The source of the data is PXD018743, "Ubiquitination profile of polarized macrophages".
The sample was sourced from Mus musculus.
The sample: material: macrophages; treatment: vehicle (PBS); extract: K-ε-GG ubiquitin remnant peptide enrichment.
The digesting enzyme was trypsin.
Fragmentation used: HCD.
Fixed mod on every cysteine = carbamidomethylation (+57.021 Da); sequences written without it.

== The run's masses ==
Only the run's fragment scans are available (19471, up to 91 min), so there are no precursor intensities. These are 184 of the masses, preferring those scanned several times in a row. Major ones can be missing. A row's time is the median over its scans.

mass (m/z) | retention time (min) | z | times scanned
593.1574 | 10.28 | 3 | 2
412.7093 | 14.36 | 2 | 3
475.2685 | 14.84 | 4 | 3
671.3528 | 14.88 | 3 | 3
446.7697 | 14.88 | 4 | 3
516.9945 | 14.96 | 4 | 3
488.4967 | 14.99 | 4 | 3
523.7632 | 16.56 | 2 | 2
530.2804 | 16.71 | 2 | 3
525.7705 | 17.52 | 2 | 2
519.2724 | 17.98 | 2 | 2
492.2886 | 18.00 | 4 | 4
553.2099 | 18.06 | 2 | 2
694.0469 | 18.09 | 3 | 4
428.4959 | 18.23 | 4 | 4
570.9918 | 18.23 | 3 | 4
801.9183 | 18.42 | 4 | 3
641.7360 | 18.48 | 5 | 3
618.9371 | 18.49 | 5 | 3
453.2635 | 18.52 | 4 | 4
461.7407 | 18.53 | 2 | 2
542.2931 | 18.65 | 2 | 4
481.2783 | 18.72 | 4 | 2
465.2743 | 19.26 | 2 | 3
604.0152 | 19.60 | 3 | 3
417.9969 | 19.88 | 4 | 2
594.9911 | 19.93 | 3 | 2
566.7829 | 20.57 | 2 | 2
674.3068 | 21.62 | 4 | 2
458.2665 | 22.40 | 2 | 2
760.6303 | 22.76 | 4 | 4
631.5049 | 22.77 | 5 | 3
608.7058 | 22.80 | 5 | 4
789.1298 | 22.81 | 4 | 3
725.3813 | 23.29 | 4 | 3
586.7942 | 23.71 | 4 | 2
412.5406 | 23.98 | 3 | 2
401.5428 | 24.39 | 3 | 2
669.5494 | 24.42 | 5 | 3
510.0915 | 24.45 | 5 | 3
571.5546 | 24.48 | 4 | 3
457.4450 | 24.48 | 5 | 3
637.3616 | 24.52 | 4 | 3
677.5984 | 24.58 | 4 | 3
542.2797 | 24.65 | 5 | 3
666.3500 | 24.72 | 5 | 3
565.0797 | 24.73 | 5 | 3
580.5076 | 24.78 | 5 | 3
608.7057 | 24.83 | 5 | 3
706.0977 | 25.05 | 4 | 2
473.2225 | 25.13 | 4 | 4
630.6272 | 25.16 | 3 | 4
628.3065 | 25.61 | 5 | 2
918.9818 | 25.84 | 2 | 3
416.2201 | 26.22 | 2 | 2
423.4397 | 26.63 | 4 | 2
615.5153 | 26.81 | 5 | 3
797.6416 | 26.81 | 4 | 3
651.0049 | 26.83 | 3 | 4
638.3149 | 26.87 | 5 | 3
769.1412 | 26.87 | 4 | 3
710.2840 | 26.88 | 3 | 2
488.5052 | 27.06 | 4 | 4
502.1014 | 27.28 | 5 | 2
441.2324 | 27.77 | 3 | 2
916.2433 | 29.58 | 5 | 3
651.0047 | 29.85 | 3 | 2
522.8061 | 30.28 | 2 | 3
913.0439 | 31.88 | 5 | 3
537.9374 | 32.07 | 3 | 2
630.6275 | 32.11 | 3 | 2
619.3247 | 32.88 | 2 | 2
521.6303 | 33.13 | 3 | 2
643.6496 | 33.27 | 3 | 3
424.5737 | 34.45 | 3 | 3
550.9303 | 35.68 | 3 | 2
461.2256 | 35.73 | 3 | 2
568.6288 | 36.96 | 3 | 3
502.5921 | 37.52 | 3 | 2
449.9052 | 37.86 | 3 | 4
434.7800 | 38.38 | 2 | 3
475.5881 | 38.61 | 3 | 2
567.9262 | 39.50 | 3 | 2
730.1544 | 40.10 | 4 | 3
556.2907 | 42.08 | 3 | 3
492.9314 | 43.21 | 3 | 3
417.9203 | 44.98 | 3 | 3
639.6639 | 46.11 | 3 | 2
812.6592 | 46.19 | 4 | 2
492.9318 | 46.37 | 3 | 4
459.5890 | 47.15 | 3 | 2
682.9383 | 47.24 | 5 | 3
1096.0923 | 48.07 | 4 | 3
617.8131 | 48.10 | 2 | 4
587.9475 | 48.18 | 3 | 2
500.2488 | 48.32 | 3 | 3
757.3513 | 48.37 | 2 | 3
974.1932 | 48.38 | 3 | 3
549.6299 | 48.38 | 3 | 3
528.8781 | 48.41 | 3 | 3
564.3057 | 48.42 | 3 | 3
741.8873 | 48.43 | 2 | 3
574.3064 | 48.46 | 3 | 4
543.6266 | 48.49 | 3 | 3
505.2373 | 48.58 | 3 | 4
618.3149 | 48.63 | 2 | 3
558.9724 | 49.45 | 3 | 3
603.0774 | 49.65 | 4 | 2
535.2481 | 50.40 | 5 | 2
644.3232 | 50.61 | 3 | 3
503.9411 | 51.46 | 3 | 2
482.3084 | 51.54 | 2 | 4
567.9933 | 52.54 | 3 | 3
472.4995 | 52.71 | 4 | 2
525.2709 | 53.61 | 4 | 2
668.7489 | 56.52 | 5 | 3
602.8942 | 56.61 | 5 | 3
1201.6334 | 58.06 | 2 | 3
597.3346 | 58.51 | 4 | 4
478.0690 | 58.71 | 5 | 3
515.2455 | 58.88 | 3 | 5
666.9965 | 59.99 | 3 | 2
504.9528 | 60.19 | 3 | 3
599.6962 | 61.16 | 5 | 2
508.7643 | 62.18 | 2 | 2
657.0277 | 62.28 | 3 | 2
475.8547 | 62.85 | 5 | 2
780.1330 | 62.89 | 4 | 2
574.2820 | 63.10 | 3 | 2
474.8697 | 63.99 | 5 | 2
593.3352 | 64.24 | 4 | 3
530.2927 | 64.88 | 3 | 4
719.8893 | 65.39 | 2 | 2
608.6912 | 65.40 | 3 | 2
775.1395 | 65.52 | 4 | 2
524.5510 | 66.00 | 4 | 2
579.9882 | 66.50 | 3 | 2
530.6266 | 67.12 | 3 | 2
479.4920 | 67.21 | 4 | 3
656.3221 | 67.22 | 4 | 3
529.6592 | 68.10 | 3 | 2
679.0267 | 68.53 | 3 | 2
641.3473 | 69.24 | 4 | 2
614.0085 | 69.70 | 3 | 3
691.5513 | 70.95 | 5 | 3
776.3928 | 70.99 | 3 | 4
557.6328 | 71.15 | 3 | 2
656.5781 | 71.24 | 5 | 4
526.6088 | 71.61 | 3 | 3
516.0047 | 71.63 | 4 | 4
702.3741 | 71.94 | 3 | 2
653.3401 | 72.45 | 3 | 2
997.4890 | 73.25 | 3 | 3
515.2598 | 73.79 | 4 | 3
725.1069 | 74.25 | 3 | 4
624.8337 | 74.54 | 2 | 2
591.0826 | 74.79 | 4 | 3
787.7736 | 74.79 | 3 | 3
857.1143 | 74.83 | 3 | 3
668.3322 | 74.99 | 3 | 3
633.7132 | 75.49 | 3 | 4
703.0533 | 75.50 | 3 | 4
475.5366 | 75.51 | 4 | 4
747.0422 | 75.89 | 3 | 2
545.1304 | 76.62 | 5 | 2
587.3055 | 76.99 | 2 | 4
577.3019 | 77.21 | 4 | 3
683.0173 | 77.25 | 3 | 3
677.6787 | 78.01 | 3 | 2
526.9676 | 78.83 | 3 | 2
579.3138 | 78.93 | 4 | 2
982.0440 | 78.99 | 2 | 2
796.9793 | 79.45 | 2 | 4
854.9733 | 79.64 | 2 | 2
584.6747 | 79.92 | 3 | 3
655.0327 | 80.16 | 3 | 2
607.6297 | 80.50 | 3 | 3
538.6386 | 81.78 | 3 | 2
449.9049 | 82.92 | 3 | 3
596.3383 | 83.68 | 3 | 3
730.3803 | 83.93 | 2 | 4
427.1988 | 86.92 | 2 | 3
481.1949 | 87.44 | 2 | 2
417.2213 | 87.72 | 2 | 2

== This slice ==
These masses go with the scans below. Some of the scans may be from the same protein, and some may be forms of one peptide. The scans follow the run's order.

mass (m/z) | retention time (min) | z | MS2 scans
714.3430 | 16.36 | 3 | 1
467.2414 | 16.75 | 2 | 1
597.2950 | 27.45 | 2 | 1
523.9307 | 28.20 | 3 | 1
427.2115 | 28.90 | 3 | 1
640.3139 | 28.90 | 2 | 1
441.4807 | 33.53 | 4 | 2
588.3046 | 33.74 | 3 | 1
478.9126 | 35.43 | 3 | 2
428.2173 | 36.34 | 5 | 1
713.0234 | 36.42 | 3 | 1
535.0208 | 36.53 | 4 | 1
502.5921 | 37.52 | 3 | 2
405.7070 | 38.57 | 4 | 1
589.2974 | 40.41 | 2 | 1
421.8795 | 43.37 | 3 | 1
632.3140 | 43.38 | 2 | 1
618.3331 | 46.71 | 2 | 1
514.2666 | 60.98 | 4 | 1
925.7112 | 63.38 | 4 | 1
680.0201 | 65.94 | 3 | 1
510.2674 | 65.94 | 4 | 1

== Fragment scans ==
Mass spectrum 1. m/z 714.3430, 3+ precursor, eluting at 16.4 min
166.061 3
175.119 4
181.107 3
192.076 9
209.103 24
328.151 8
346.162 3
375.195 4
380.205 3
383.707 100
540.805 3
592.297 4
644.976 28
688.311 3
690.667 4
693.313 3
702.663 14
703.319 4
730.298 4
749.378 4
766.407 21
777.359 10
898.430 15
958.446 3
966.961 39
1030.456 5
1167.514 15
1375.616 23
Candidates:
1) AHHK(gg)FSETHADPHNSRR	90%
From: Stearoyl-CoA desaturase 2 (Scd2, P13011) (or a close relative)
Ions assigned: y_1 +R 175.119, y_6 766.407, y_6^2 383.707, y_13^2 777.359, y_14^2 +K(gg) 898.430, y_15^2 +H 966.961, y_15^3 644.976, y_16^3 +H 690.667, b_2 +AH 209.103, b_3 +H 346.162, b_11 1375.616, b_11^2 688.311, y_6-NH3 749.378, y_6-NH3^2 375.195, y_15-NH3^2 958.446, b_3-H2O 328.151, a_2 181.107, HK(gg) internal 380.205, PHNSR internal 592.297

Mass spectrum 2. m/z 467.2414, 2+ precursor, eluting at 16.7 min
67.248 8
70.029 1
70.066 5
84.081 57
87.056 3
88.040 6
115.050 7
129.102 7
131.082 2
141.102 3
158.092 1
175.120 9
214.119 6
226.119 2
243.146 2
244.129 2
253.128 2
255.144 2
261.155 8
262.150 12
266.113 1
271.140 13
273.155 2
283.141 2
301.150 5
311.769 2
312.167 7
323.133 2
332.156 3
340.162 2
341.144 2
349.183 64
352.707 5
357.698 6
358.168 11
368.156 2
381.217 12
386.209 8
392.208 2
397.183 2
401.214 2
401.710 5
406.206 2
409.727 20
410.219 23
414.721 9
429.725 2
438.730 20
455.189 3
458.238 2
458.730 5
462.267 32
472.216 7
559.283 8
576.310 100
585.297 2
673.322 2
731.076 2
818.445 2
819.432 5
Candidates:
1) DK(gg)NISSR	99%
From: Stearoyl-CoA desaturase 2 (Scd2, P13011)
Ions assigned: y_1 +R 175.120, y_2 +S 262.150, y_3 +S 349.183, y_4 +I 462.267, y_5 +N 576.310, y_6 +K(gg) 818.445, y_6^2 409.727, b_2 +DK(gg) 358.168, b_3 +N 472.216, b_4 +I 585.297, y_1-NH3 158.092, y_3-NH3 332.156, y_5-NH3 559.283, y_6-NH3^2 401.214, b_2-H2O 340.162, b_2-NH3 341.144, b_3-NH3 455.189, a_1 88.040, p-H2O^2 458.238, p-NH3^2 458.730, imm N 87.056

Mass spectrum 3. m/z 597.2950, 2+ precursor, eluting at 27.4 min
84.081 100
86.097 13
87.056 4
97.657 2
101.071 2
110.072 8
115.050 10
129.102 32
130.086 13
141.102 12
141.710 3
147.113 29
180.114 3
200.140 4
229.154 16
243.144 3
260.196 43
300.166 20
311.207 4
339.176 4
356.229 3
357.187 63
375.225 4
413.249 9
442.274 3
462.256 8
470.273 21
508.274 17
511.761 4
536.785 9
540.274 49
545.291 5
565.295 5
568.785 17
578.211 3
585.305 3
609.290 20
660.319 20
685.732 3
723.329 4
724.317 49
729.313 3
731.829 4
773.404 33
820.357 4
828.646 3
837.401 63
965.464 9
Candidates:
1) GGK(gg)LDM(ox)SDLK	99%
From: Stearoyl-CoA desaturase 2 (Scd2, P13011) (or a close relative)
Ions assigned: y_1 +K 147.113, y_2 +L 260.196, y_3 +D 375.225, y_4 +S 462.256, y_5 +M(ox) 609.290, y_6 +D 724.317, y_7 +L 837.401, y_8^2 +K(gg) 540.274, y_9^2 +G 568.785, b_2 +GG 115.050, b_3 +K(gg) 357.187, b_4 +L 470.273, b_5 +D 585.305, y_1-H2O 129.102, y_1-NH3 130.086, y_5-CH4SO 545.291, y_6-CH4SO 660.319, y_7-CH4SO 773.404, y_8-CH4SO^2 508.274, y_9-CH4SO^2 536.785, b_3-H2O 339.176, a_2 87.056, a_4 442.274, p-CH4SO^2 565.295, GK(gg) internal 300.166, K(gg)L internal 356.229, GK(gg)L internal 413.249, imm K-NH3 84.081, imm L/I 86.097

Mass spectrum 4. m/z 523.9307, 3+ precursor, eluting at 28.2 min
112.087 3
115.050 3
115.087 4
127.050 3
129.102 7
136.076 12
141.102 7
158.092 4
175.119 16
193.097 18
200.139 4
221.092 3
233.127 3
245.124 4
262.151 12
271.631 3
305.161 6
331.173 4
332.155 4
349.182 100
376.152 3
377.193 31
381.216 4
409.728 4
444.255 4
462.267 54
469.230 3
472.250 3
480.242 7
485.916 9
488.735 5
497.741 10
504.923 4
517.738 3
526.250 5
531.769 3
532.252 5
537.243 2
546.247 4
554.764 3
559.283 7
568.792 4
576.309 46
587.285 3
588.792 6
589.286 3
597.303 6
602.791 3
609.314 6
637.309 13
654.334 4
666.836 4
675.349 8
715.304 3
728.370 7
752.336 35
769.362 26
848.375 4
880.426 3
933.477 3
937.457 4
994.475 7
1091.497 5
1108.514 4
Against scan 2, this peptide measures about 636.30 Da heavier. Shared peaks include that scan's y_1, y_2, y_3, y_4, y_5 and y_6^2. Shifted by that mass: that scan's b_2 to 994.475 (b_7 here), b_3 to 1108.514 (b_8 here).
Candidates:
1) GYRPYDK(gg)NISSR	99%
From: Stearoyl-CoA desaturase 2 (Scd2, P13011)
Ions assigned: y_1 +R 175.119, y_2 +S 262.151, y_3 +S 349.182, y_4 +I 462.267, y_5 +N 576.309, y_6^2 +K(gg) 409.728, y_7 +D 933.477, y_9^2 +PY 597.303, y_10^2 +R 675.349, y_11^3 +Y 504.923, b_2 +GY 221.092, b_3 +R 377.193, b_5 +PY 637.309, b_6 +D 752.336, b_7 +K(gg) 994.475, b_7^2 497.741, b_8 +N 1108.514, b_8^2 554.764, y_1-NH3 158.092, y_2-NH3 245.124, y_3-H2O 331.173, y_3-NH3 332.155, y_4-H2O 444.255, y_5-NH3 559.283, y_10-NH3^2 666.836, b_7-H2O^2 488.735, b_8-NH3 1091.497, b_8-NH3^2 546.247, b_9-NH3^2 602.791, a_2 193.097, a_5 609.314, PYD internal 376.152, RPYD internal 532.252, imm R-NH3 112.087, imm Y 136.076

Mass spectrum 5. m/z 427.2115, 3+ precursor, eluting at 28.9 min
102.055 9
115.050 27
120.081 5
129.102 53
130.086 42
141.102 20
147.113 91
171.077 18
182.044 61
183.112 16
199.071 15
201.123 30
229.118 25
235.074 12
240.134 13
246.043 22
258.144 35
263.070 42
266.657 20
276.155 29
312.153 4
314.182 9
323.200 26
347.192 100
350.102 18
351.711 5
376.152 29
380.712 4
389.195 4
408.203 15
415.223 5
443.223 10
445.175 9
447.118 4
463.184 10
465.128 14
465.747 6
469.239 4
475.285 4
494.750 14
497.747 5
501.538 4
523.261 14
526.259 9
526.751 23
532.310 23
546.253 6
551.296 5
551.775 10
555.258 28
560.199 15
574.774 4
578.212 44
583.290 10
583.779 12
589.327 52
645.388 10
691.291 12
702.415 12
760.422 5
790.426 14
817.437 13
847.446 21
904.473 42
Candidates:
1) LDM(ox)SDLK(gg)AEK	99%
From: Stearoyl-CoA desaturase 2 (Scd2, P13011) (or a close relative)
Ions assigned: y_1 +K 147.113, y_2 +E 276.155, y_3 +A 347.192, y_4 +K(gg) 589.327, y_5 +L 702.415, y_5^2 351.711, y_6 +D 817.437, y_7 +S 904.473, y_8^2 +M(ox) 526.259, y_9^2 +D 583.779, b_2 +LD 229.118, b_3 +M(ox) 376.152, b_4 +S 463.184, b_5 +D 578.212, b_6 +L 691.291, y_1-H2O 129.102, y_1-NH3 130.086, y_2-H2O 258.144, y_9-CH4SO^2 551.775, y_9-H2O^2 574.774, b_3-CH4SO 312.153, b_4-H2O 445.175, b_5-H2O 560.199, a_2 201.123, M(ox)S internal 235.074, DM(ox) internal 263.070, K(gg)A internal 314.182, DM(ox)S internal 350.102, K(gg)AE internal 443.223, DM(ox)SD internal 465.128, imm E 102.055

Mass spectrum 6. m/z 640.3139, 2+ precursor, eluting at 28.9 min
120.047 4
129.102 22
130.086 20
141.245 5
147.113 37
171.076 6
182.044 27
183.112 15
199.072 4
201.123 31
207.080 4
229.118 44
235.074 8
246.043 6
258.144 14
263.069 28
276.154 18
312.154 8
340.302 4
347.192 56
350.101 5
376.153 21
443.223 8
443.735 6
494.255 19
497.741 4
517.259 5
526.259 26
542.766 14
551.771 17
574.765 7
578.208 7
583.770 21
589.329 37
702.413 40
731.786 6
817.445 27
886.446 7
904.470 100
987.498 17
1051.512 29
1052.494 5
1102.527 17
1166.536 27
Same neutral mass as scan 5, in a different charge state and at about the same time. Shared peaks include scan 5's y_2, y_3, y_4, y_5, y_6, y_7, y_8^2 and y_9^2.
Candidates:
1) LDM(ox)SDLK(gg)AEK	99%
From: Stearoyl-CoA desaturase 2 (Scd2, P13011) (or a close relative)
Ions assigned: y_1 +K 147.113, y_2 +E 276.154, y_3 +A 347.192, y_4 +K(gg) 589.329, y_5 +L 702.413, y_6 +D 817.445, y_7 +S 904.470, y_8 +M(ox) 1051.512, y_8^2 526.259, y_9 +D 1166.536, y_9^2 583.770, b_2 +LD 229.118, b_3 +M(ox) 376.153, b_5 +SD 578.208, y_1-H2O 129.102, y_1-NH3 130.086, y_2-H2O 258.144, y_7-H2O^2 443.735, y_8-CH4SO^2 494.255, y_9-CH4SO^2 551.771, y_9-H2O^2 574.765, b_3-CH4SO 312.154, a_2 201.123, M(ox)S-CO internal 207.080, M(ox)S internal 235.074, DM(ox) internal 263.069, DM(ox)S internal 350.101, K(gg)AE internal 443.223

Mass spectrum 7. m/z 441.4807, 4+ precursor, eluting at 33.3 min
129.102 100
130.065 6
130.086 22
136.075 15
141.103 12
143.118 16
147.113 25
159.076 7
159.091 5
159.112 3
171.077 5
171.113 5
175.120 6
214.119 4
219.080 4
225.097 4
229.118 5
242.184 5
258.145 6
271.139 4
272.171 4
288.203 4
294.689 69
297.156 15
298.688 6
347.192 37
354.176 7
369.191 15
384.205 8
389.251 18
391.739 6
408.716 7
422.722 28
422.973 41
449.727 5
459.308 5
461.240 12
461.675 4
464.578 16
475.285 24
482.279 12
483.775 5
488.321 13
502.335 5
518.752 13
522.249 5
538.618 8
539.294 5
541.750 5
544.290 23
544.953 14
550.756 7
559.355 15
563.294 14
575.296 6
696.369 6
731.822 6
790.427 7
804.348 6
Candidates:
1) EK(gg)GGKLDMSDLKAEK	75%
2) EKGGK(gg)LDMSDLKAEK	20%
From: Stearoyl-CoA desaturase 2 (Scd2, P13011) (or a close relative)
Ions assigned (top candidate): y_1 +K 147.113, y_3 +AE 347.192, y_4 +K 475.285, y_5^2 +L 294.689, y_7 +SD 790.427, y_8^2 +M 461.240, y_9^2 +D 518.752, y_10^2 +L 575.296, y_13^2 +GGK 696.369, y_13^3 464.578, b_9^3 354.176, y_1-H2O 129.102, y_1-NH3 130.086, y_2-H2O 258.145, b_9-NH3^2 522.249

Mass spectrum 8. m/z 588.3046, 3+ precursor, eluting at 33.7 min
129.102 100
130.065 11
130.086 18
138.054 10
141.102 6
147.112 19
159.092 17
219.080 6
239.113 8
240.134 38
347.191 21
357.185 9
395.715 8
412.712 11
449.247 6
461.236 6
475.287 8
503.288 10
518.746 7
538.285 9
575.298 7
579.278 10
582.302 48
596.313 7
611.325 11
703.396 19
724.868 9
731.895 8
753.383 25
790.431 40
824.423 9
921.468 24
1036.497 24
Candidates:
1) EKGGK(gg)LDMSDLKAEK	99%
From: Stearoyl-CoA desaturase 2 (Scd2, P13011) (or a close relative)
Ions assigned: y_1 +K 147.112, y_3 +AE 347.191, y_4 +K 475.287, y_6 +DL 703.396, y_7 +S 790.431, y_7^2 395.715, y_8 +M 921.468, y_8^2 461.236, y_9 +D 1036.497, y_9^2 518.746, y_10^2 +L 575.298, y_12^2 +GK(gg) 724.868, y_13^2 +G 753.383, y_1-H2O 129.102, y_1-NH3 130.086, b_2-H2O 240.134, b_5-H2O 596.313, b_7-H2O 824.423, b_7-H2O^2 412.712, p-H2O^3 582.302, MS internal 219.080, GGK(gg) internal 357.185

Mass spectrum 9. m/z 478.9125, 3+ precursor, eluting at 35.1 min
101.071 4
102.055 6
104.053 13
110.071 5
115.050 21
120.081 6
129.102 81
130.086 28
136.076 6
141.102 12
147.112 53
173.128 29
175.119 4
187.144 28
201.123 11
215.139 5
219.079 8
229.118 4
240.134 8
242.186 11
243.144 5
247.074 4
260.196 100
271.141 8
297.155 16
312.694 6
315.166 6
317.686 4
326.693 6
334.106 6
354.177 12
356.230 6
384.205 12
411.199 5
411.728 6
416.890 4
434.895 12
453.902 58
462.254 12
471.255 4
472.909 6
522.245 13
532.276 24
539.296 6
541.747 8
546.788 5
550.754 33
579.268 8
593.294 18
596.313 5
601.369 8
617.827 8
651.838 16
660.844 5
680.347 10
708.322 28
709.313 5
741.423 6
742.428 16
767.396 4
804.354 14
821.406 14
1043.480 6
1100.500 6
Compared with scan 8, this peptide measures about 328.18 Da lighter. Recurring here: that scan's y_1. Shifted by that mass, divided by the ion's charge: that scan's y_7 to 462.254 (y_4 here), y_8 to 593.294 (y_5 here), y_8^2 to 297.155 (y_5^2 here), y_9 to 708.322 (y_6 here).
Candidates:
1) EKGGK(gg)LDMSDLK	90%
2) EK(gg)GGKLDMSDLK	10%
From: Stearoyl-CoA desaturase 2 (Scd2, P13011) (or a close relative)
Ions assigned (top candidate): y_1 +K 147.112, y_2 +L 260.196, y_4 +SD 462.254, y_5 +M 593.294, y_5^2 297.155, y_6 +D 708.322, y_7 +L 821.406, y_8^2 +K(gg) 532.276, b_3 +EKG 315.166, y_1-H2O 129.102, y_1-NH3 130.086, y_2-H2O 242.186, b_2-H2O 240.134, b_4-H2O 354.177, b_5-H2O 596.313, b_9-NH3 1043.480, b_9-NH3^2 522.245, b_10-H2O^2 579.268, a_1 102.055, p-H2O^3 472.909, GG internal 115.050, LD-CO internal 201.123, MS internal 219.079, LD internal 229.118, KGG internal 243.144, DM internal 247.074, DMS internal 334.106, K(gg)L internal 356.230, K(gg)LD internal 471.255, imm M 104.053

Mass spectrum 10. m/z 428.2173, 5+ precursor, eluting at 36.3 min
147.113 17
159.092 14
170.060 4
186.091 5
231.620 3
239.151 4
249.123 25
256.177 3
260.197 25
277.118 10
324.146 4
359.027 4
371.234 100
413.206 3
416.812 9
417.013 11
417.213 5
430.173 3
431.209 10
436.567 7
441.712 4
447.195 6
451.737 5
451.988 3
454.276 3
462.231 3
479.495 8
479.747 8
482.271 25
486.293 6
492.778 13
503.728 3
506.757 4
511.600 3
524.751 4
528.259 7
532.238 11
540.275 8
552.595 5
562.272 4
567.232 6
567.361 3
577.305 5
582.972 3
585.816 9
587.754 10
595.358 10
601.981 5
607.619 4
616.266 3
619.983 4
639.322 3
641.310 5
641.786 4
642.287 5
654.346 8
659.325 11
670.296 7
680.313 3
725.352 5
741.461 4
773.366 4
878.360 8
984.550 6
Candidates:
1) FEK(gg)SSHHWGADVRPELK	99%
From: Stearoyl-CoA desaturase 2 (Scd2, P13011)
Ions assigned: y_1 +K 147.113, y_2 +L 260.197, y_4 +PE 486.293, y_6 +VR 741.461, y_6^2 371.234, y_9 +GAD 984.550, y_9^2 492.778, y_10^2 +W 585.816, y_11^2 +H 654.346, y_11^3 436.567, y_14^3 +SSH 540.275, b_2 +FE 277.118, y_10-NH3^2 577.305, a_2 249.123, VR internal 256.177, HW internal 324.146, WGAD internal 430.173, VRPE internal 482.271, imm W 159.092

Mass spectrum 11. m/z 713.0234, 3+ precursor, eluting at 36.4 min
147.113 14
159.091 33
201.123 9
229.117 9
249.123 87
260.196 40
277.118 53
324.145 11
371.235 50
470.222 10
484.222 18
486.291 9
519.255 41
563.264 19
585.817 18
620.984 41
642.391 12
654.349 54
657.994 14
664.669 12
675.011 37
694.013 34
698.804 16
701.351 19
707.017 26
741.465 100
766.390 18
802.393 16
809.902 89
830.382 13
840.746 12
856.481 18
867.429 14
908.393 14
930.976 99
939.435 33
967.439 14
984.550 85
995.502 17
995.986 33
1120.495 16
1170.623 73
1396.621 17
The same neutral mass as scan 10, in a different charge state and at about the same time. Shared peaks include that scan's y_1, y_2, y_4, y_6, y_6^2, y_9, y_10^2 and y_11^2.
Candidates:
1) FEK(gg)SSHHWGADVRPELK	99%
From: Stearoyl-CoA desaturase 2 (Scd2, P13011)
Ions assigned: y_1 +K 147.113, y_2 +L 260.196, y_4 +PE 486.291, y_5 +R 642.391, y_6 +V 741.465, y_6^2 371.235, y_7 +D 856.481, y_9 +GA 984.550, y_10 +W 1170.623, y_10^2 585.817, y_11^2 +H 654.349, y_13^2 +SH 766.390, y_14^2 +S 809.902, y_15^2 +K(gg) 930.976, y_15^3 620.984, y_16^2 +E 995.502, b_2 +FE 277.118, b_3 +K(gg) 519.255, b_6 +SSH 830.382, b_7 +H 967.439, b_7^2 484.222, b_11^2 698.804, b_15^2 939.435, b_16^2 +L 995.986, a_2 249.123, p-H2O^3 707.017, HW internal 324.145, imm W 159.091

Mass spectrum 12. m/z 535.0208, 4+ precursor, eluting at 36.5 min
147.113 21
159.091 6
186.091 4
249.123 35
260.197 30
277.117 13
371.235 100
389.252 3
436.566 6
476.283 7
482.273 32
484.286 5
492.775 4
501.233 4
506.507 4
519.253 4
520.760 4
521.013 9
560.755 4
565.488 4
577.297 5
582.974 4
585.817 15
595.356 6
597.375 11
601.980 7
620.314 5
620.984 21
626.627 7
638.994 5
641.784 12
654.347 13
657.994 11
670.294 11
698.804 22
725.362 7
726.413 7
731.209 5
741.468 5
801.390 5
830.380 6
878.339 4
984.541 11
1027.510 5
The same neutral mass as scan 10, at another charge and at about the same time. Recurring here: scan 10's y_2, y_6, y_6^2, y_9, y_9^2, y_10^2, y_11^2 and y_11^3.
Candidates:
1) FEK(gg)SSHHWGADVRPELK	99%
From: Stearoyl-CoA desaturase 2 (Scd2, P13011)
Ions assigned: y_1 +K 147.113, y_2 +L 260.197, y_6 741.468, y_6^2 371.235, y_9 +GAD 984.541, y_9^2 492.775, y_10^2 +W 585.817, y_11^2 +H 654.347, y_11^3 436.566, y_15^3 620.984, b_2 +FE 277.117, b_3 +K(gg) 519.253, b_6 +SSH 830.380, b_11^2 698.804, b_15^3 626.627, y_10-NH3^2 577.297, y_14-NH3^2 801.390, a_2 249.123, VRPE internal 482.273, imm W 159.091

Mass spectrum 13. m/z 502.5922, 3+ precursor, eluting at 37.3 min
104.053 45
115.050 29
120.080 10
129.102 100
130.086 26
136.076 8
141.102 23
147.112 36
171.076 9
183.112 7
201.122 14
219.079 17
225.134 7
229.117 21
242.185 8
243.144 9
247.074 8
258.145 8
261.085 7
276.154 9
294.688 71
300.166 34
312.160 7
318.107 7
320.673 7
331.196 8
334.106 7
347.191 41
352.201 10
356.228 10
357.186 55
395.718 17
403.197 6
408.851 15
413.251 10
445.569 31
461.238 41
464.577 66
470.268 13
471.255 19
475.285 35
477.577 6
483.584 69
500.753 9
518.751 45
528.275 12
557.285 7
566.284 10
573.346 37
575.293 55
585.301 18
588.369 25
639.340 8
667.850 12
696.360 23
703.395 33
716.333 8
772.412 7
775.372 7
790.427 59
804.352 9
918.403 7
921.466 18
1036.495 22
Compared with scan 8, this peptide measures about 257.14 Da lighter. Recurring here: that scan's y_6, y_7, y_7^2, y_8, y_8^2, y_9, y_9^2 and y_10^2.
Candidates:
1) GGK(gg)LDMSDLKAEK	99%
From: Stearoyl-CoA desaturase 2 (Scd2, P13011) (or a close relative)
Ions assigned: y_1 +K 147.112, y_2 +E 276.154, y_3 +A 347.191, y_4 +K 475.285, y_5 +L 588.369, y_5^2 294.688, y_6 +D 703.395, y_6^2 352.201, y_7 +S 790.427, y_7^2 395.718, y_8 +M 921.466, y_8^2 461.238, y_9 +D 1036.495, y_9^2 518.751, y_10^2 +L 575.293, y_11^2 +K(gg) 696.360, y_11^3 464.577, y_12^3 +G 483.584, b_2 +GG 115.050, b_3 +K(gg) 357.186, b_4 +L 470.268, b_5 +D 585.301, b_6 +M 716.333, b_8 +SD 918.403, y_1-H2O 129.102, y_1-NH3 130.086, y_2-H2O 258.145, y_7-H2O 772.412, y_10-H2O^2 566.284, LD-CO internal 201.122, MS internal 219.079, LD internal 229.117, LK internal 242.185, DM internal 247.074, GK(gg) internal 300.166, DMS internal 334.106, K(gg)L internal 356.228, GK(gg)L internal 413.251, K(gg)LD internal 471.255, GK(gg)LD internal 528.275, imm M 104.053

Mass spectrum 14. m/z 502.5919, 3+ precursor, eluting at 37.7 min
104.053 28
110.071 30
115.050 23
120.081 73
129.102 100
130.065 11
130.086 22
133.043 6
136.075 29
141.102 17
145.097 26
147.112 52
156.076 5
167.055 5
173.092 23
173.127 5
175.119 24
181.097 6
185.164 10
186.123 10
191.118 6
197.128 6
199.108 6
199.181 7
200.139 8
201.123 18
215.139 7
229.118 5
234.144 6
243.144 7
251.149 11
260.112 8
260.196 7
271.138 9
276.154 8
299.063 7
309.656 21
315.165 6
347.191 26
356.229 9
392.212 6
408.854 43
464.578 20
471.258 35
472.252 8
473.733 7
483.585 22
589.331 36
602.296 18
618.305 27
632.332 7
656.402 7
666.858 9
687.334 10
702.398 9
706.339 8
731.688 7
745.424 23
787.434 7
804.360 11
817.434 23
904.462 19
Same precursor as scan 13 and at about the same time. A modification may sit on another residue here, which would move the fragments between the two sites. Recurring here: that scan's b_2, y_1, y_2, y_3, y_11^3 and y_12^3.
Candidates:
1) GGKLDMSDLK(gg)AEK	99%
From: Stearoyl-CoA desaturase 2 (Scd2, P13011) (or a close relative)
Ions assigned: y_1 +K 147.112, y_2 +E 276.154, y_3 +A 347.191, y_4 +K(gg) 589.331, y_6 +DL 817.434, y_7 +S 904.462, y_11^3 464.578, y_12^3 +G 483.585, b_2 +GG 115.050, b_3 +K 243.144, b_4 +L 356.229, b_5 +D 471.258, b_6 +M 602.296, b_8 +SD 804.360, y_1-H2O 129.102, y_1-NH3 130.086, imm M 104.053

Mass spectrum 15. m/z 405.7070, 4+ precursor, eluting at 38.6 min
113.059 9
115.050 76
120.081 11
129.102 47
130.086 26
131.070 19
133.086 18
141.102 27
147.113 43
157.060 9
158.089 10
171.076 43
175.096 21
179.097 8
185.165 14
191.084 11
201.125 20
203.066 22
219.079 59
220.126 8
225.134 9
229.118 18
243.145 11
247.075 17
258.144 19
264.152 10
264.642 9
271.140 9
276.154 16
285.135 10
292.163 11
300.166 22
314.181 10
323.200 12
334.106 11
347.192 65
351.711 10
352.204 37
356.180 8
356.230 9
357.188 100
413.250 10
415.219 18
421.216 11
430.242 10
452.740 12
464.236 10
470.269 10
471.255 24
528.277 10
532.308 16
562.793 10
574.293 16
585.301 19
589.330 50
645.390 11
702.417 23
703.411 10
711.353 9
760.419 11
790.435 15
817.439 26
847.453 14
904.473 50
Compared with scan 13, the neutral mass is about 114.04 Da heavier. The peaks in common include scan 13's b_2, b_3, b_4, b_5, y_1, y_2 and y_3. Shifted by that mass, divided by the ion's charge: that scan's y_4 to 589.330, y_5 to 702.417, y_5^2 to 351.711, y_6 to 817.439, y_7 to 904.473.
Candidates:
1) GGK(gg)LDMSDLK(gg)AEK	85%
2) something unlisted	15%
From: Stearoyl-CoA desaturase 2 (Scd2, P13011) (or a close relative)
Ions assigned: y_1 +K 147.113, y_2 +E 276.154, y_3 +A 347.192, y_4 +K(gg) 589.330, y_5 +L 702.417, y_5^2 351.711, y_6 +D 817.439, y_7 +S 904.473, y_7^2 452.740, b_2 +GG 115.050, b_3 +K(gg) 357.188, b_3^2 179.097, b_4 +L 470.269, b_5 +D 585.301, y_1-H2O 129.102, y_1-NH3 130.086, y_2-H2O 258.144, MS-CO internal 191.084, LD-CO internal 201.125, SD internal 203.066, MS internal 219.079, LD internal 229.118, DM internal 247.075, GK(gg) internal 300.166, K(gg)A internal 314.181, DMS internal 334.106, K(gg)L internal 356.230, GK(gg)L internal 413.250, K(gg)LD internal 471.255, GK(gg)LD internal 528.277

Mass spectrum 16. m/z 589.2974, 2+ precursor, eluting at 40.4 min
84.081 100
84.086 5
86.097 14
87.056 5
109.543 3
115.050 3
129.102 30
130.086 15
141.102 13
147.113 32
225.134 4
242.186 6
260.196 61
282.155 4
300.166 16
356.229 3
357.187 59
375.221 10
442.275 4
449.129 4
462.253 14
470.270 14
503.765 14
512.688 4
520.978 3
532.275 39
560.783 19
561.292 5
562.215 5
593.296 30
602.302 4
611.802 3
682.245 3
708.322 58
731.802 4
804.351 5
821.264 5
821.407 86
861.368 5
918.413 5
Against scan 3, this peptide measures about 16.00 Da lighter. The peaks in common include that scan's b_2, b_3, b_4, y_1, y_2, y_3 and y_4. Shifted by that mass, divided by the ion's charge: that scan's y_5 to 593.296, y_6 to 708.322, y_7 to 821.407, y_8^2 to 532.275, y_9^2 to 560.783.
Candidates:
1) GGK(gg)LDMSDLK	99%
From: Stearoyl-CoA desaturase 2 (Scd2, P13011) (or a close relative)
Ions assigned: y_1 +K 147.113, y_2 +L 260.196, y_3 +D 375.221, y_4 +S 462.253, y_5 +M 593.296, y_6 +D 708.322, y_7 +L 821.407, y_8^2 +K(gg) 532.275, y_9^2 +G 560.783, b_2 +GG 115.050, b_3 +K(gg) 357.187, b_4 +L 470.270, y_1-H2O 129.102, y_1-NH3 130.086, y_2-H2O 242.186, a_2 87.056, a_4 442.275, GK(gg) internal 300.166, K(gg)L internal 356.229, DMSD internal 449.129, imm K-NH3 84.081, imm L/I 86.097

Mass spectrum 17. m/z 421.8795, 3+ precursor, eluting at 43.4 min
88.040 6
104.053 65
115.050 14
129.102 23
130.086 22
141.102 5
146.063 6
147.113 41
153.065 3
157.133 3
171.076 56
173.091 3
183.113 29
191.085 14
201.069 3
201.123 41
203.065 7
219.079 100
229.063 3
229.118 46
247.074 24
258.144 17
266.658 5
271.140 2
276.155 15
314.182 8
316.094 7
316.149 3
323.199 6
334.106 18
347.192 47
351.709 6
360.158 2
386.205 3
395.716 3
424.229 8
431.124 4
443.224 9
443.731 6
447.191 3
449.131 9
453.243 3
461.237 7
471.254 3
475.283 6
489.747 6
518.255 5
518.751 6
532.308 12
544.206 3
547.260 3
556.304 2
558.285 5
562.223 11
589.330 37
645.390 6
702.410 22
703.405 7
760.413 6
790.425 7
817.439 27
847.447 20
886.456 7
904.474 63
Compared with scan 5, the neutral mass is about 16.00 Da lighter. The peaks in common include scan 5's y_1, y_2, y_3, y_4, y_5, y_5^2, y_6 and y_7. Shifted by that mass, divided by the ion's charge: scan 5's b_3 to 360.158, b_4 to 447.191, y_8^2 to 518.255.
Candidates:
1) LDMSDLK(gg)AEK	99%
From: Stearoyl-CoA desaturase 2 (Scd2, P13011) (or a close relative)
Ions assigned: y_1 +K 147.113, y_2 +E 276.155, y_3 +A 347.192, y_4 +K(gg) 589.330, y_5 +L 702.410, y_5^2 351.709, y_6 +D 817.439, y_7 +S 904.474, y_8^2 +M 518.255, b_2 +LD 229.118, b_3 +M 360.158, b_4 +S 447.191, y_1-H2O 129.102, y_1-NH3 130.086, y_2-H2O 258.144, y_7-H2O 886.456, y_7-H2O^2 443.731, b_5-H2O 544.206, a_2 201.123, MS-CO internal 191.085, MS-H2O internal 201.069, SD internal 203.065, MS internal 219.079, DM internal 247.074, K(gg)A internal 314.182, DMS-H2O internal 316.094, SDL internal 316.149, DMS internal 334.106, K(gg)AE internal 443.224, DMSD internal 449.131, DLK(gg) internal 471.254, LK(gg)AE internal 556.304, SDLK(gg) internal 558.285, imm D 88.040, imm M 104.053

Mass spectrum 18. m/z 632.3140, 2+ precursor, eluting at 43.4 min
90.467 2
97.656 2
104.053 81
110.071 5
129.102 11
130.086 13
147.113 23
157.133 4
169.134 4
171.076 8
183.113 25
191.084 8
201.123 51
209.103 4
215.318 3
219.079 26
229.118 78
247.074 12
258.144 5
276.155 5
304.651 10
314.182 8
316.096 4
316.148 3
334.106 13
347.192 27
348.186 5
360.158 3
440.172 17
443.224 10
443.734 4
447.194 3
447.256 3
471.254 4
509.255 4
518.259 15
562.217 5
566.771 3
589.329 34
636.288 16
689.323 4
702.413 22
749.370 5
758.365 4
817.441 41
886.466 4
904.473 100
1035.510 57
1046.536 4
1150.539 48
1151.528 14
The same neutral mass as scan 17, in a different charge state and at about the same time. Shared peaks include scan 17's y_1, y_2, y_3, y_4, y_5, y_6, y_7 and y_8^2.
Candidates:
1) LDMSDLK(gg)AEK	99%
From: Stearoyl-CoA desaturase 2 (Scd2, P13011) (or a close relative)
Ions assigned: y_1 +K 147.113, y_2 +E 276.155, y_3 +A 347.192, y_4 +K(gg) 589.329, y_5 +L 702.413, y_6 +D 817.441, y_7 +S 904.473, y_8 +M 1035.510, y_8^2 518.259, y_9 +D 1150.539, b_2 +LD 229.118, b_3 +M 360.158, b_4 +S 447.194, b_5 +D 562.217, y_1-H2O 129.102, y_1-NH3 130.086, y_2-H2O 258.144, y_7-H2O 886.466, y_7-H2O^2 443.734, y_8-H2O^2 509.255, y_9-H2O^2 566.771, a_2 201.123, MS-CO internal 191.084, MS internal 219.079, DM internal 247.074, K(gg)A internal 314.182, DMS-H2O internal 316.096, SDL internal 316.148, DMS internal 334.106, K(gg)AE internal 443.224, DLK(gg) internal 471.254, imm M 104.053

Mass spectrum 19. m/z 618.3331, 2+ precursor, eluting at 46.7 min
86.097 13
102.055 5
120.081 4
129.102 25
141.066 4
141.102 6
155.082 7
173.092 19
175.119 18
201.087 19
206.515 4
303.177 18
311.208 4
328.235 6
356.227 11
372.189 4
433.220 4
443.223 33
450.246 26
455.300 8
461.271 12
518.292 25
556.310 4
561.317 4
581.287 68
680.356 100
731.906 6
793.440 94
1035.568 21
Candidates:
1) AEK(gg)LVMFQR	99%
From: Stearoyl-CoA desaturase 2 (Scd2, P13011) (or a close relative)
Ions assigned: y_1 +R 175.119, y_2 +Q 303.177, y_3 +F 450.246, y_4 +M 581.287, y_5 +V 680.356, y_6 +L 793.440, y_7 +K(gg) 1035.568, y_7^2 518.292, b_2 +AE 201.087, b_3 +K(gg) 443.223, b_4 +L 556.310, y_3-NH3 433.220, a_2 173.092, K(gg)L-CO internal 328.235, K(gg)L internal 356.227, EK(gg) internal 372.189, K(gg)LV internal 455.300, imm L/I 86.097, imm E 102.055, imm F 120.081

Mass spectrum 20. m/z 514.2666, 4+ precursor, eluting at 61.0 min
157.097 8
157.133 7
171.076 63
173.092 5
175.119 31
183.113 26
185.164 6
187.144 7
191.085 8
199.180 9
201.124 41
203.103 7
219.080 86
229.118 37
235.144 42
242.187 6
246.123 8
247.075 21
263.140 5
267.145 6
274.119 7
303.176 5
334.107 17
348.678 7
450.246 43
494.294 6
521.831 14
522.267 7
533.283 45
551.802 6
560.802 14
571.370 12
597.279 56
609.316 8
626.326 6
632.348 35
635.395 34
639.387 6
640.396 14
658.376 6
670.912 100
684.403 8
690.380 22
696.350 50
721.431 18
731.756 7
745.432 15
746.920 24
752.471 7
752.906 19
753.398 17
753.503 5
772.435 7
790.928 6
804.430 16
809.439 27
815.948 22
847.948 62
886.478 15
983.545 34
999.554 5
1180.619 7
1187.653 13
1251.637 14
Compared with scan 19, the neutral mass is about 818.39 Da heavier. Shared peaks include that scan's y_1, y_2 and y_3.
Candidates:
1) LDMSDLKAEK(gg)LVM(ox)FQR	95%
2) LDMSDLK(gg)AEKLVM(ox)FQR	5%
From: Stearoyl-CoA desaturase 2 (Scd2, P13011) (or a close relative)
Ions assigned (top candidate): y_1 +R 175.119, y_2 +Q 303.176, y_3 +F 450.246, y_4 +M(ox) 597.279, y_5 +V 696.350, y_5^2 348.678, y_6 +L 809.439, y_8 +EK(gg) 1180.619, y_9 +A 1251.637, y_9^2 626.326, y_10^2 +K 690.380, y_11^2 +L 746.920, y_12^2 +D 804.430, y_13^2 +S 847.948, y_14^3 +M 609.316, b_2 +LD 229.118, y_4-CH4SO 533.283, y_5-CH4SO 632.348, y_6-CH4SO 745.432, y_9-CH4SO 1187.653, y_10-CH4SO^2 658.376, y_12-CH4SO^2 772.435, y_13-CH4SO^2 815.948, a_2 201.124, DMS internal 334.107

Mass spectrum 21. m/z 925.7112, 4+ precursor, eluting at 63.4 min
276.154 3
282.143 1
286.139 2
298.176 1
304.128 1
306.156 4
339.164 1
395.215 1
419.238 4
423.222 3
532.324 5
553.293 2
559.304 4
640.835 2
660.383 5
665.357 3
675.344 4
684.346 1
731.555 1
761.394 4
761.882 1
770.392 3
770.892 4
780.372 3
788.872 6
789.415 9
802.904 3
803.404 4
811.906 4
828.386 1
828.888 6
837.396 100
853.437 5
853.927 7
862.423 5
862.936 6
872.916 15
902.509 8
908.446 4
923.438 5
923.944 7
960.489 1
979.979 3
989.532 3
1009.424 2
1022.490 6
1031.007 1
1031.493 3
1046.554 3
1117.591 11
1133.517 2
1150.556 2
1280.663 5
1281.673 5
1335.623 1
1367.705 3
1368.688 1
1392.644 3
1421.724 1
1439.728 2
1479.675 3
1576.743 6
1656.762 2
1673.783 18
Candidates:
1) PAHILQEISGAYSATTTITAPPSGGQQNGGEK(gg)FEK	99%
From: Stearoyl-CoA desaturase 2 (Scd2, P13011)
Ions assigned: y_2 +EK 276.154, y_3 +F 423.222, y_4 +K(gg) 665.357, y_7 +GGE 908.446, y_8 +N 1022.490, y_9 +Q 1150.556, y_11 +GQ 1335.623, y_12 +G 1392.644, y_13 +S 1479.675, y_14 +P 1576.743, y_14^2 788.872, y_15 +P 1673.783, y_15^2 837.396, y_16^2 +A 872.916, y_17^2 +T 923.438, y_18^2 +I 979.979, b_3 +PAH 306.156, b_4 +I 419.238, b_5 +L 532.324, b_6 +Q 660.383, b_7 +E 789.415, b_7^2 395.215, b_8 +I 902.509, b_9 +S 989.532, b_10 +G 1046.554, b_11 +A 1117.591, b_11^2 559.304, b_12 +Y 1280.663, b_12^2 640.835, b_13 +S 1367.705, b_13^2 684.346, b_15^2 +AT 770.392, y_9-NH3 1133.517, y_15-NH3 1656.762, y_15-H2O^2 828.386, y_15-NH3^2 828.888, b_13-H2O^2 675.344, b_15-H2O^2 761.394, b_15-NH3^2 761.882, b_16-H2O^2 811.906, b_17-H2O^2 862.423, b_17-NH3^2 862.936, PPS internal 282.143, PPSG internal 339.164, b_15^2 isotope 770.892, y_17^2 isotope 923.944, b_12 isotope 1281.673

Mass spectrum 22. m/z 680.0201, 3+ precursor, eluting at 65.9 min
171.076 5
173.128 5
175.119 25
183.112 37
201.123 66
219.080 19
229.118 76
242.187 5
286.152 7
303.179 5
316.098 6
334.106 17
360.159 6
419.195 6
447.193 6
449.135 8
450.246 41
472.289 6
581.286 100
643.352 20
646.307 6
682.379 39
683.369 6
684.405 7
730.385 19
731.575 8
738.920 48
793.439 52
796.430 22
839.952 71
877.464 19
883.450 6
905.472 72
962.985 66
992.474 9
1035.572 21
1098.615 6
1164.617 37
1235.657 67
Against scan 20, the neutral mass is about 16.00 Da lighter. Shared peaks include that scan's b_2, y_1, y_2 and y_3. Shifted by that mass, divided by the ion's charge: scan 20's y_4 to 581.286, y_6 to 793.439, y_8 to 1164.617, y_9 to 1235.657, y_10^2 to 682.379.
Candidates:
1) LDMSDLKAEK(gg)LVMFQR	99%
From: Stearoyl-CoA desaturase 2 (Scd2, P13011) (or a close relative)
Ions assigned: y_1 +R 175.119, y_2 +Q 303.179, y_3 +F 450.246, y_4 +M 581.286, y_6 +LV 793.439, y_7 +K(gg) 1035.572, y_8 +E 1164.617, y_9 +A 1235.657, y_10^2 +K 682.379, y_11^2 +L 738.920, y_12^2 +D 796.430, y_13^2 +S 839.952, y_14^2 +M 905.472, y_15^2 +D 962.985, b_2 +LD 229.118, b_3 +M 360.159, b_4 +S 447.193, y_2-NH3 286.152, a_2 201.123, a_4 419.195, MS internal 219.080, LK internal 242.187, DMS-H2O internal 316.098, DMS internal 334.106, DMSD internal 449.135

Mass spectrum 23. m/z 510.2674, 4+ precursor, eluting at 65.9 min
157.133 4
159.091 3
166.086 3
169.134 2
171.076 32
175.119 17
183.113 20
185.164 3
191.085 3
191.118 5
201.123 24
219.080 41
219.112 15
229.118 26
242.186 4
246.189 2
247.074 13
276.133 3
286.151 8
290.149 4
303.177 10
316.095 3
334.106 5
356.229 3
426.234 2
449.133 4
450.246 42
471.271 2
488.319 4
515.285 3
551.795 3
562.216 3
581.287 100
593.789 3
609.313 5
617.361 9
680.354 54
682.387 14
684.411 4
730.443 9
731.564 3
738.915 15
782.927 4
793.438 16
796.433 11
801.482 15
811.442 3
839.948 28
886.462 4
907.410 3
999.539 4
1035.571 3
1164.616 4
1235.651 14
Same neutral mass as scan 22, in a different charge state and at about the same time. Shared peaks include scan 22's y_4, y_6, y_7, y_8, y_9, y_11^2, y_12^2 and y_13^2.
Candidates:
1) LDMSDLKAEK(gg)LVMFQR	98%
From: Stearoyl-CoA desaturase 2 (Scd2, P13011) (or a close relative)
Ions assigned: y_1 +R 175.119, y_2 +Q 303.177, y_3 +F 450.246, y_4 +M 581.287, y_5 +V 680.354, y_6 +L 793.438, y_7 +K(gg) 1035.571, y_8 +E 1164.616, y_9 +A 1235.651, y_11^2 +LK 738.915, y_12^2 +D 796.433, y_13^2 +S 839.948, b_2 +LD 229.118, b_5 +MSD 562.216, y_2-NH3 286.151, a_2 201.123, MS-CO internal 191.085, MS internal 219.080, LK internal 242.186, DM internal 247.074, FQ internal 276.133, DMS-H2O internal 316.095, DMS internal 334.106, K(gg)L internal 356.229, DMSD internal 449.133
Looks chimeric with: FAALEISLR (2+, m/z 510.30): b_2 219.112, b_3 290.149, y_4 488.319, y_5 617.361, y_6 730.443, y_7 801.482

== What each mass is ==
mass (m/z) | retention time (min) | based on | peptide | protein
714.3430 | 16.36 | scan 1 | AHHK(gg)FSETHADPHNSRR | Scd2 (or a close relative)
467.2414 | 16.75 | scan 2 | DK(gg)NISSR | Scd2
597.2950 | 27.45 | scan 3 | GGK(gg)LDM(ox)SDLK | Scd2 (or a close relative)
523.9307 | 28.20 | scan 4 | GYRPYDK(gg)NISSR | Scd2
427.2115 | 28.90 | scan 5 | LDM(ox)SDLK(gg)AEK | Scd2 (or a close relative)
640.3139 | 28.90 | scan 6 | LDM(ox)SDLK(gg)AEK | Scd2 (or a close relative)
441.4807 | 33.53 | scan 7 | EK(gg)GGKLDMSDLKAEK (site uncertain) | Scd2 (or a close relative)
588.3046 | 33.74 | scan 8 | EKGGK(gg)LDMSDLKAEK | Scd2 (or a close relative)
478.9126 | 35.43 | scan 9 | EKGGK(gg)LDMSDLK (site uncertain) | Scd2 (or a close relative)
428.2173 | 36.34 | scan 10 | FEK(gg)SSHHWGADVRPELK | Scd2
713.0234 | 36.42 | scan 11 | FEK(gg)SSHHWGADVRPELK | Scd2
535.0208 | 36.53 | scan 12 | FEK(gg)SSHHWGADVRPELK | Scd2
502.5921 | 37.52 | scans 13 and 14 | GGK(gg)LDMSDLKAEK | Scd2 (or a close relative)
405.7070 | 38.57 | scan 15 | GGK(gg)LDMSDLK(gg)AEK | Scd2 (or a close relative)
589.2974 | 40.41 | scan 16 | GGK(gg)LDMSDLK | Scd2 (or a close relative)
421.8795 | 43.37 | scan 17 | LDMSDLK(gg)AEK | Scd2 (or a close relative)
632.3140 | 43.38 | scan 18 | LDMSDLK(gg)AEK | Scd2 (or a close relative)
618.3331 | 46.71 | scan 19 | AEK(gg)LVMFQR | Scd2 (or a close relative)
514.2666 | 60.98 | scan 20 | LDMSDLKAEK(gg)LVM(ox)FQR (site uncertain) | Scd2 (or a close relative)
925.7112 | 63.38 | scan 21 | PAHILQEISGAYSATTTITAPPSGGQQNGGEK(gg)FEK | Scd2
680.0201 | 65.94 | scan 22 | LDMSDLKAEK(gg)LVMFQR | Scd2 (or a close relative)
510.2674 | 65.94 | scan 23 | LDMSDLKAEK(gg)LVMFQR | Scd2 (or a close relative)

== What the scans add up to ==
- Scans 1, 2, 3, 4, 5, 6, 7, 8, 9, 10, 11, 12, 13, 14, 15, 16, 17, 18, 19, 20, 21, 22 and 23: 12 peptides of Stearoyl-CoA desaturase 2 (Scd2, P13011). These scans cover residues 2-50, 158-174, 194-214 and 271-282 of its 358 residues. 8 of the peptides could also come from a close relative.